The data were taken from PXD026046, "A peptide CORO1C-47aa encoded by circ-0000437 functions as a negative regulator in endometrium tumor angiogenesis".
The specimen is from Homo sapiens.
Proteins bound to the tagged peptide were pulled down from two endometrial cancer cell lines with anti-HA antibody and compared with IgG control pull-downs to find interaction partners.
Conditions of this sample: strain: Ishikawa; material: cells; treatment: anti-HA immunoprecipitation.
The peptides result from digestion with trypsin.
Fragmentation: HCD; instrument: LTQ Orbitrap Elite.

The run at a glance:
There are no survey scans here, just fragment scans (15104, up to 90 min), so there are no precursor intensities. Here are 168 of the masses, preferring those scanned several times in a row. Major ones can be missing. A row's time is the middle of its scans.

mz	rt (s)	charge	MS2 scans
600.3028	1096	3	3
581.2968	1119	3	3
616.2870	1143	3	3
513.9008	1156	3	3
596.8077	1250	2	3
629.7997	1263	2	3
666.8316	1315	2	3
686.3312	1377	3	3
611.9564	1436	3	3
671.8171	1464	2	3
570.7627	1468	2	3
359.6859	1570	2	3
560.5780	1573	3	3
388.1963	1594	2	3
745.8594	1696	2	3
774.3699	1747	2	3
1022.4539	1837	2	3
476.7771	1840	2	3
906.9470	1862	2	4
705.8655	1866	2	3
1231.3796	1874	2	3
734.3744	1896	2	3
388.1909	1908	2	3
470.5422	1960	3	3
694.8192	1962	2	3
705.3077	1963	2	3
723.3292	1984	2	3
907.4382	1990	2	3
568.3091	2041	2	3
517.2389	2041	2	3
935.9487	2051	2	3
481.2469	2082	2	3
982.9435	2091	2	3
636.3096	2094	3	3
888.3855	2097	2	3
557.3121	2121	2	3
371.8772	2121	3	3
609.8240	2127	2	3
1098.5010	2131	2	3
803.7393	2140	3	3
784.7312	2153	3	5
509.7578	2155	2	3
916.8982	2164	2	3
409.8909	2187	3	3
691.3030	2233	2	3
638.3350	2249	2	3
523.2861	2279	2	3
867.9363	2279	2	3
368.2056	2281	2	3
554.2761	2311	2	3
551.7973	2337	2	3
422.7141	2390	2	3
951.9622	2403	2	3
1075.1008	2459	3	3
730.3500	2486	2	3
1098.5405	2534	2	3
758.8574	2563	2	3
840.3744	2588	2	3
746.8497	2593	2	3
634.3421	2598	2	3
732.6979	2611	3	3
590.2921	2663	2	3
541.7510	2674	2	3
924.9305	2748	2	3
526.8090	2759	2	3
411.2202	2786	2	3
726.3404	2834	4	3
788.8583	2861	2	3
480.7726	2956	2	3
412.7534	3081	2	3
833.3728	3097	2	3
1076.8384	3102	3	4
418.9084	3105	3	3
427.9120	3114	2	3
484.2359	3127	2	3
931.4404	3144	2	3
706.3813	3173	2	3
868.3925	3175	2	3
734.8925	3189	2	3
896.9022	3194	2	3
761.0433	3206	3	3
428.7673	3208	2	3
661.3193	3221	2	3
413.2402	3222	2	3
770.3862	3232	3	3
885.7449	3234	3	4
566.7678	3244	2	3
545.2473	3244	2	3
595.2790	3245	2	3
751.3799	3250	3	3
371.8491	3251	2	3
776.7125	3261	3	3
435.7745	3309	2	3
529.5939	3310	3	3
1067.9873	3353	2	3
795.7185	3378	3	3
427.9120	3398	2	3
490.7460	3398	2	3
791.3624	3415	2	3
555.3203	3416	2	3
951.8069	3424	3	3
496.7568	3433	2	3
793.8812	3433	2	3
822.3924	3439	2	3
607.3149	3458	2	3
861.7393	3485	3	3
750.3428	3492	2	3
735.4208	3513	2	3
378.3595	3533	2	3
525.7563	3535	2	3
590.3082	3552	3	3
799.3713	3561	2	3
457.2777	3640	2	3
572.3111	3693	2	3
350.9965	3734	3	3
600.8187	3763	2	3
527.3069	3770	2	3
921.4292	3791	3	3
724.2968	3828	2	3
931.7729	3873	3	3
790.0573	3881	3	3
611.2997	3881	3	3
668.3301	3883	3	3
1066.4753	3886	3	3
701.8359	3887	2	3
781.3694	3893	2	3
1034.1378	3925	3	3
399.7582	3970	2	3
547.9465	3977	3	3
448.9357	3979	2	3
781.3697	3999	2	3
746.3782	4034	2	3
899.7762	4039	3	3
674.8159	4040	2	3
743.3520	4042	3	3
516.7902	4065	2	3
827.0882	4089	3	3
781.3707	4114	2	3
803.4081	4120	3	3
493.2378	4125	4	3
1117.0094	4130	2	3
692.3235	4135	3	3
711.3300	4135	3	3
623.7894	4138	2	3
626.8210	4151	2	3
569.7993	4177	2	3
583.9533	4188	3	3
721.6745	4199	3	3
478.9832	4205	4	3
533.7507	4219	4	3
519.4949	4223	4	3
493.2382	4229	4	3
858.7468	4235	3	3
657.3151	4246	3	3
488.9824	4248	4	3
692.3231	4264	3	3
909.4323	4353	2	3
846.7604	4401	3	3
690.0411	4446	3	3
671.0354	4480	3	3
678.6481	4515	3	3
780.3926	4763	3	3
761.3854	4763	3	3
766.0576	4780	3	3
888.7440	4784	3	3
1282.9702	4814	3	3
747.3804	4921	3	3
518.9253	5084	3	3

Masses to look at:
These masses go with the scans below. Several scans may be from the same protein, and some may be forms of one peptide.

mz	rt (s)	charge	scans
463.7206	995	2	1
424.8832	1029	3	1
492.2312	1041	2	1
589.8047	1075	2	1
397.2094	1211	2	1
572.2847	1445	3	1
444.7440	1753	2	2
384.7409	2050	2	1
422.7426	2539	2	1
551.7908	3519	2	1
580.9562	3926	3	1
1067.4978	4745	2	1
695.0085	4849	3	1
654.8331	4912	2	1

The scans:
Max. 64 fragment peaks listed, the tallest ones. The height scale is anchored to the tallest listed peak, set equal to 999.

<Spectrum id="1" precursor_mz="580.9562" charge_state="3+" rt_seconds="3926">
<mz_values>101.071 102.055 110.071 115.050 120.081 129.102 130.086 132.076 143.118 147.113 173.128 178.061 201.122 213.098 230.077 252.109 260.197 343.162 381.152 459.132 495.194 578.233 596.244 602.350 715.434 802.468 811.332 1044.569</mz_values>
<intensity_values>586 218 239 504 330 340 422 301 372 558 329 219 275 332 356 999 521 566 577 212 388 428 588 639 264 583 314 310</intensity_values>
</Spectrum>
Leading candidate: [+57.0215]-GHENTTGGQSLDNLIK
Posterior probability: 0.85
What each peak is: 147.113 y1; 260.197 y2; 602.350 y5; 715.434 y6; 802.468 y7; 1044.569 y10; 115.050 b1; 252.109 b2; 381.152 b3; 495.194 b4; 596.244 b5; 811.332 b8; 129.102 y1-H2O; 130.086 y1-NH3; 578.233 b5-H2O; 173.128 internal SL-CO; 201.122 internal SL; 230.077 internal DN; 343.162 internal LDN; 101.071 imm. Q; 102.055 imm. E; 110.071 imm. H

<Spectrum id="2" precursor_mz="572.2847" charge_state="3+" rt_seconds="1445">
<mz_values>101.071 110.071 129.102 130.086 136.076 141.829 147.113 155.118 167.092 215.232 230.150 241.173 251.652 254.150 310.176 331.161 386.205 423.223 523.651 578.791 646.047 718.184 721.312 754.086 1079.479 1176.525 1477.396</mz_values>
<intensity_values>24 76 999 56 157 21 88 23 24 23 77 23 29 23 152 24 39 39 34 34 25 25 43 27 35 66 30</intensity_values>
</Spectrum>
Leading candidate: KKGQPSSAEPEDAAGSR
Posterior probability: 0.60
What each peak is: 1176.525 y12; 129.102 b2 2+; 721.312 y15-NH3 2+; 101.071 imm. Q

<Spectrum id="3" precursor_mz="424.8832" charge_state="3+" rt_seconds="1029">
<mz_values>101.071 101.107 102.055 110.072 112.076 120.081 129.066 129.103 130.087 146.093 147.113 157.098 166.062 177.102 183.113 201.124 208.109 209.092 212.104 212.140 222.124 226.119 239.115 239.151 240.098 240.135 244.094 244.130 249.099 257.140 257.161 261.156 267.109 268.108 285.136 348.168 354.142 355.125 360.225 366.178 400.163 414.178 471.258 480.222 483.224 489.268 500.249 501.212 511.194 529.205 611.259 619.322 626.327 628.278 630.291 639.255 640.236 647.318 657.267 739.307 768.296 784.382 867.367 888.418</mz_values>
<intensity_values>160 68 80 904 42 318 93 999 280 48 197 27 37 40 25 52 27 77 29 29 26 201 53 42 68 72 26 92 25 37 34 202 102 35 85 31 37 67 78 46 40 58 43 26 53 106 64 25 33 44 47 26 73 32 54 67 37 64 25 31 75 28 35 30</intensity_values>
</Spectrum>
Leading candidate: KQQDFHEVNK
Posterior probability: 0.99
What each peak is: 147.113 y1; 261.156 y2; 360.225 y3; 489.268 y4; 626.327 y5; 888.418 y7; 257.161 b2; 500.249 b4; 647.318 b5; 784.382 b6; 129.103 y1-H2O; 130.087 y1-NH3; 244.130 y2-NH3; 471.258 y4-H2O; 239.151 b2-H2O; 240.135 b2-NH3; 120.081 b2-H2O 2+; 483.224 b4-NH3; 630.291 b5-NH3; 101.107 a1; 619.322 a5; 239.115 internal HE-CO; 244.094 internal QD; 249.099 internal HE-H2O; 257.140 internal FH-CO; 267.109 internal HE; 285.136 internal FH; 348.168 internal HEV-H2O; 366.178 internal HEV; 400.163 internal DFH; 414.178 internal FHE; 480.222 internal HEVN; 529.205 internal DFHE; 101.071 imm. Q; 102.055 imm. E; 110.072 imm. H

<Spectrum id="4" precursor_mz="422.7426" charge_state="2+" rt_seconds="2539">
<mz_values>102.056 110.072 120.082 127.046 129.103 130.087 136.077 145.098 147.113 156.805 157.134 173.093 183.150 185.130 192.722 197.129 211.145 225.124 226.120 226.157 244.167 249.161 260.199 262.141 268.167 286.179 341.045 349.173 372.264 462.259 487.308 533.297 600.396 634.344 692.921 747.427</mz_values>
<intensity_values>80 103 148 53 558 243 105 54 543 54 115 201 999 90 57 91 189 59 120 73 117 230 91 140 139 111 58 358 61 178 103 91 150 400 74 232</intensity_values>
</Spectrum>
Leading candidate: PLTALSDK
Posterior probability: 0.99
What each peak is: 147.113 y1; 262.141 y2; 349.173 y3; 462.259 y4; 533.297 y5; 634.344 y6; 747.427 y7; 211.145 b2; 129.103 y1-H2O; 130.087 y1-NH3; 183.150 a2; 145.098 internal TA-CO; 157.134 internal AL-CO; 173.093 internal TA; 185.130 internal AL; 268.167 internal LTA-H2O; 286.179 internal LTA

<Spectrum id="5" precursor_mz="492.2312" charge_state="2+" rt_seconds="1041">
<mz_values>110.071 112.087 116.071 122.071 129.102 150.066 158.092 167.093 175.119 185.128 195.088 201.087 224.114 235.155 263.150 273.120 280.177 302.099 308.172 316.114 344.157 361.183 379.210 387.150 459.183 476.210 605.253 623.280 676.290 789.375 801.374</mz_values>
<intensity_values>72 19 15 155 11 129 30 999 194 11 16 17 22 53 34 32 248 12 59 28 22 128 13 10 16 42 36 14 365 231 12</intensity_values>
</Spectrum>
Leading candidate: [+57.0215]-HIAEDADR
Posterior probability: 0.75
Not ruled out: H[+57.0215]IAEDADR (confidence 0.15)
Localization is not certain.
What each peak is (first sequence): 175.119 y1; 361.183 y3; 476.210 y4; 605.253 y5; 676.290 y6; 789.375 y7; 195.088 b1; 308.172 b2; 379.210 b3; 623.280 b5; 158.092 y1-NH3; 273.120 y2-NH3; 344.157 y3-NH3; 459.183 y4-NH3; 167.093 a1; 280.177 a2; 185.128 internal IA; 201.087 internal AE; 302.099 internal DAD; 316.114 internal AED; 387.150 internal AEDA; 110.071 imm. H; 112.087 imm. R-NH3

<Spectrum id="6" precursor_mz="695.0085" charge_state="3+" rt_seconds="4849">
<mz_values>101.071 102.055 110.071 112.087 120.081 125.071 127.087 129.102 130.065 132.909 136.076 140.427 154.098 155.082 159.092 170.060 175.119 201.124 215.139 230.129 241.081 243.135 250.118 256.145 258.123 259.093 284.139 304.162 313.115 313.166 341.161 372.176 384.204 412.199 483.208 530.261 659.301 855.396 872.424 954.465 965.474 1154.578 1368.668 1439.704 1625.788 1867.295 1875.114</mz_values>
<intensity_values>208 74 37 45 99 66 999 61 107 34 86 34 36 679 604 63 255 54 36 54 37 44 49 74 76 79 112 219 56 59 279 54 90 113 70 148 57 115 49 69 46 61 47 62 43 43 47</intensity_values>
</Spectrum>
Leading candidate: GPWALEEESLVGREPEER
Posterior probability: 0.90
What each peak is: 175.119 y1; 304.162 y2; 530.261 y4; 659.301 y5; 872.424 y7; 155.082 b2; 341.161 b3; 412.199 b4; 855.396 y7-NH3; 954.465 y8-NH3; 1154.578 y10-NH3; 127.087 a2; 313.166 a3; 384.204 a4; 201.124 internal SL; 215.139 internal LE-CO; 230.129 internal WA-CO; 241.081 internal EE-H2O; 243.135 internal LE; 256.145 internal PW-CO; 258.123 internal WA; 259.093 internal EE; 284.139 internal PW; 372.176 internal LEE; 102.055 imm. E; 112.087 imm. R-NH3; 159.092 imm. W

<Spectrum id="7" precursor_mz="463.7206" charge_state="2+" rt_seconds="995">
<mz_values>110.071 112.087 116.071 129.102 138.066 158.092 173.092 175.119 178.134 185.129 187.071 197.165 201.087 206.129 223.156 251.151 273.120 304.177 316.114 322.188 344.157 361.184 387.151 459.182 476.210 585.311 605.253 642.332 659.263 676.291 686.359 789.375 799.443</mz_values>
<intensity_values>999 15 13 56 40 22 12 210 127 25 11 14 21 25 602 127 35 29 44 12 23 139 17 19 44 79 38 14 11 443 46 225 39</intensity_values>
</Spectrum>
Leading candidate: HIAEDADR
Posterior probability: 0.99
What each peak is: 175.119 y1; 361.184 y3; 476.210 y4; 605.253 y5; 676.291 y6; 789.375 y7; 251.151 b2; 322.188 b3; 158.092 y1-NH3; 273.120 y2-NH3; 344.157 y3-NH3; 459.182 y4-NH3; 659.263 y6-NH3; 304.177 b3-H2O; 223.156 a2; 173.092 internal AE-CO; 185.129 internal IA; 187.071 internal DA; 201.087 internal AE; 316.114 internal AED; 387.151 internal AEDA; 110.071 imm. H; 112.087 imm. R-NH3

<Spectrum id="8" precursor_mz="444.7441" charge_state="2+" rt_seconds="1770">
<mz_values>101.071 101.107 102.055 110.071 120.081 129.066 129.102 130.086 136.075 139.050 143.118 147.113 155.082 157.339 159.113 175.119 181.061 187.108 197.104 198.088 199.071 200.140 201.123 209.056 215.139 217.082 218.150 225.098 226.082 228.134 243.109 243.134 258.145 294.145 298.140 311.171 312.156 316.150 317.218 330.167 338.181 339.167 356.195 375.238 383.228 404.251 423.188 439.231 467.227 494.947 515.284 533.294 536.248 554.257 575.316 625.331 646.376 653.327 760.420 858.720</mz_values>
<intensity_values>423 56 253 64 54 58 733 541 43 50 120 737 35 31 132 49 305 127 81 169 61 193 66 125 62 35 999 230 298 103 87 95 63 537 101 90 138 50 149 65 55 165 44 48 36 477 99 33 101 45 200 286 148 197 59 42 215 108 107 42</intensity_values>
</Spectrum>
Leading candidate: QNLESVAK
Posterior probability: 0.99
What each peak is: 147.113 y1; 218.150 y2; 317.218 y3; 404.251 y4; 533.294 y5; 646.376 y6; 760.420 y7; 243.109 b2; 356.195 b3; 129.102 y1-H2O; 130.086 y1-NH3; 200.140 y2-H2O; 201.123 y2-NH3; 515.284 y5-H2O; 258.145 y5-H2O 2+; 225.098 b2-H2O; 226.082 b2-NH3; 338.181 b3-H2O; 339.167 b3-NH3; 467.227 b4-H2O; 554.257 b5-H2O; 653.327 b6-H2O; 101.071 a1; 159.113 internal SV-CO; 187.108 internal SV; 199.071 internal ES-H2O; 215.139 internal LE-CO; 217.082 internal ES; 228.134 internal NL; 243.134 internal LE; 298.140 internal ESV-H2O; 312.156 internal LES-H2O; 316.150 internal ESV; 330.167 internal LES; 101.107 imm. K; 102.055 imm. E

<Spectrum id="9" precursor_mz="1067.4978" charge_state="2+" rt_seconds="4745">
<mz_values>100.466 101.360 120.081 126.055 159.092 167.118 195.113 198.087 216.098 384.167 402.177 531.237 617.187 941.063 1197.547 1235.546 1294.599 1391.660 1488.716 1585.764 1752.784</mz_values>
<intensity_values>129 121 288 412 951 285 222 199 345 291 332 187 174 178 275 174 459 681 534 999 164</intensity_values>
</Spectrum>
Leading candidate: QSWFPPPPPGYNASSSTGTR
Posterior probability: 0.90
What each peak is: 1197.547 y12; 1294.599 y13; 1391.660 y14; 1488.716 y15; 1585.764 y16; 216.098 b2; 402.177 b3; 198.087 b2-H2O; 384.167 b3-H2O; 531.237 b4-H2O; 167.118 internal PP-CO; 195.113 internal PP; 120.081 imm. F; 159.092 imm. W

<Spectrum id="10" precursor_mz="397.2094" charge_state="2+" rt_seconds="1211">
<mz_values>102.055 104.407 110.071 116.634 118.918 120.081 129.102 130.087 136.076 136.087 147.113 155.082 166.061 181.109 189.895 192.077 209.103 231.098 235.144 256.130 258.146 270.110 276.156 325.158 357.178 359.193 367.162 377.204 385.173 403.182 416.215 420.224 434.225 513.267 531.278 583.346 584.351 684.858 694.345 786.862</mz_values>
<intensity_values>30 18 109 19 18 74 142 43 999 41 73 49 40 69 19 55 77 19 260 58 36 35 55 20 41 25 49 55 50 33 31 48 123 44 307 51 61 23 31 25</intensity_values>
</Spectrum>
Leading candidate: VYPGTEK
Posterior probability: 0.99
What each peak is: 147.113 y1; 276.156 y2; 377.204 y3; 434.225 y4; 531.278 y5; 694.345 y6; 129.102 y1-H2O; 130.087 y1-NH3; 258.146 y2-H2O; 359.193 y3-H2O; 416.215 y4-H2O; 209.103 y4-NH3 2+; 513.267 y5-H2O; 235.144 a2; 155.082 internal PG; 231.098 internal TE; 256.130 internal PGT; 385.173 internal PGTE; 102.055 imm. E; 136.076 imm. Y

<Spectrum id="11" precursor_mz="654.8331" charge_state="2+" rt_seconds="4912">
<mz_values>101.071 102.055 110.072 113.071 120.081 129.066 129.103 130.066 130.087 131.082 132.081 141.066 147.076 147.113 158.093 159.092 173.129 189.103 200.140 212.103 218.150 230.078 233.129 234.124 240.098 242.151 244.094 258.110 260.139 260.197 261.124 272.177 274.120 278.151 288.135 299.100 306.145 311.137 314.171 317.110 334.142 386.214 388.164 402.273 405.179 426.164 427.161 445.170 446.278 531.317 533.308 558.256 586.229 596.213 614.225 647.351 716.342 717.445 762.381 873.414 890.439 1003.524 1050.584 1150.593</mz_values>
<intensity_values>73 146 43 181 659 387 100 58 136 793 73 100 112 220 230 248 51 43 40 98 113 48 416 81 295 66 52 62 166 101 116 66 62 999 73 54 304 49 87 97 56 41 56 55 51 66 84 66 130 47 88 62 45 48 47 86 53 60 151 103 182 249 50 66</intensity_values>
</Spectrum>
Leading candidate: [+57.0215]-TFLQDNSWIK
Posterior probability: 0.80
What each peak is: 147.113 y1; 260.197 y2; 446.278 y3; 533.308 y4; 647.351 y5; 762.381 y6; 890.439 y7; 1003.524 y8; 1150.593 y9; 306.145 b2; 129.103 y1-H2O; 130.087 y1-NH3; 873.414 y7-NH3; 288.135 b2-H2O; 131.082 a1; 278.151 a2; 230.078 internal DN; 242.151 internal LQ; 244.094 internal QD; 274.120 internal SW; 299.100 internal DNS-H2O; 317.110 internal DNS; 388.164 internal NSW; 445.170 internal QDNS; 101.071 imm. Q; 120.081 imm. F; 159.092 imm. W

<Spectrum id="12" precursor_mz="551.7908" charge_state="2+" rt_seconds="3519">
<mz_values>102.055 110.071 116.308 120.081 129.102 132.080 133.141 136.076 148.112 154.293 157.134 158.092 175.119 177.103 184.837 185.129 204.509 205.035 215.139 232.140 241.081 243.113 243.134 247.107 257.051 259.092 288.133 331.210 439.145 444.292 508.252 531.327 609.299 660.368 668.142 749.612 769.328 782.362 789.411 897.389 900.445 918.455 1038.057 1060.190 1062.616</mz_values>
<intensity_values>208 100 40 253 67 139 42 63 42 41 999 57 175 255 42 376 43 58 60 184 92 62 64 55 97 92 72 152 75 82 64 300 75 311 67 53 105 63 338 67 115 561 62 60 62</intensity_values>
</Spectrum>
Leading candidate: ALEEESLVGR
Posterior probability: 0.99
What each peak is: 175.119 y1; 232.140 y2; 331.210 y3; 444.292 y4; 531.327 y5; 660.368 y6; 789.411 y7; 918.455 y8; 185.129 b2; 158.092 y1-NH3; 900.445 y8-H2O; 157.134 a2; 215.139 internal LE-CO; 241.081 internal EE-H2O; 243.134 internal LE; 259.092 internal EE; 102.055 imm. E

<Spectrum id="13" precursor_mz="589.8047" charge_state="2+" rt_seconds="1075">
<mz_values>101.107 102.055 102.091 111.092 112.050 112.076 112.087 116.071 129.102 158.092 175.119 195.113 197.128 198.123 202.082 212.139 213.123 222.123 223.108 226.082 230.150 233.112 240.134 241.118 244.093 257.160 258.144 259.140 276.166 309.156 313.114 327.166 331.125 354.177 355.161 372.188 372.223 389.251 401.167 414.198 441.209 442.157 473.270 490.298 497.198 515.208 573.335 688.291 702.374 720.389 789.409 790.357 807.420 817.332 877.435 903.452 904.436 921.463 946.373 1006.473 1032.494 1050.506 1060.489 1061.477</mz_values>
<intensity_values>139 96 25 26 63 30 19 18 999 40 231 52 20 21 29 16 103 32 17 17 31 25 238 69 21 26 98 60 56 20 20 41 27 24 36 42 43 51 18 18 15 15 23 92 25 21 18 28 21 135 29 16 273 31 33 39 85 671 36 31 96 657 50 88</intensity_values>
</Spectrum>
Leading candidate: KENSETTLTR
Posterior probability: 0.99
What each peak is: 175.119 y1; 276.166 y2; 389.251 y3; 490.298 y4; 720.389 y6; 807.420 y7; 921.463 y8; 1050.506 y9; 258.144 b2; 372.188 b3; 790.357 b7; 158.092 y1-NH3; 259.140 y2-NH3; 372.223 y3-NH3; 473.270 y4-NH3; 573.335 y5-H2O; 702.374 y6-H2O; 789.409 y7-H2O; 904.436 y8-NH3; 1032.494 y9-H2O; 240.134 b2-H2O; 241.118 b2-NH3; 354.177 b3-H2O; 355.161 b3-NH3; 441.209 b4-H2O; 101.107 a1; 230.150 a2; 202.082 internal NS; 226.082 internal EN-H2O; 244.093 internal EN; 313.114 internal ENS-H2O; 331.125 internal ENS; 102.055 imm. E; 112.087 imm. R-NH3

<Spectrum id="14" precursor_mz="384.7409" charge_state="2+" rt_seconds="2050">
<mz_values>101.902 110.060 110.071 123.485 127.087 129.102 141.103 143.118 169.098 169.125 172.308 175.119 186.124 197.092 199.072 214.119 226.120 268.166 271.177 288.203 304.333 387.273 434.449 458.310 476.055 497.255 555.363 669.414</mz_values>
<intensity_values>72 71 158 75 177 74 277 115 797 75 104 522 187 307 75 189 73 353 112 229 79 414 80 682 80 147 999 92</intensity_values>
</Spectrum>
Leading candidate: VNPAVIR
Posterior probability: 0.99
What each peak is: 175.119 y1; 288.203 y2; 387.273 y3; 458.310 y4; 555.363 y5; 214.119 b2; 271.177 y2-NH3; 197.092 b2-NH3; 186.124 a2; 141.103 internal PA-CO; 169.098 internal PA; 268.166 internal PAV

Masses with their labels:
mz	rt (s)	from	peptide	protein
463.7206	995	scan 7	HIAEDADR	TPM1
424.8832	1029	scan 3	KQQDFHEVNK	SCEL
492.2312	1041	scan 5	[+57.0215]-HIAEDADR (site uncertain)	TPM1
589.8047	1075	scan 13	KENSETTLTR	LAD1
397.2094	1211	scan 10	VYPGTEK	SCEL
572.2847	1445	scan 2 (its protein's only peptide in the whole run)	KKGQPSSAEPEDAAGSR (uncertain)	TNFAIP2, if the peptide is right (rests on one peptide)
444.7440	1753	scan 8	QNLESVAK	SCEL
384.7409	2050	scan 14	VNPAVIR	SCEL
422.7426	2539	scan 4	PLTALSDK	SPECC1L
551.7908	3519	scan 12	ALEEESLVGR	LAD1
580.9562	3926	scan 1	[+57.0215]-GHENTTGGQSLDNLIK	a variant or close relative of SCEL
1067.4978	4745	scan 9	QSWFPPPPPGYNASSSTGTR	SCEL
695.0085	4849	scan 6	GPWALEEESLVGREPEER	LAD1
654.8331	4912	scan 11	[+57.0215]-TFLQDNSWIK (uncertain)	SCEL, if the peptide is right

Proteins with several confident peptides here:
- Scans 1, 3, 8, 9, 10 and 14: 6 peptides of Sciellin (SCEL, O95171) or of its close relatives. Scan 11 may belong here too.
- Scans 6, 12 and 13: 3 peptides of Ladinin-1 (LAD1, O00515). These scans cover residues 152-169 and 382-391 of its 517 residues.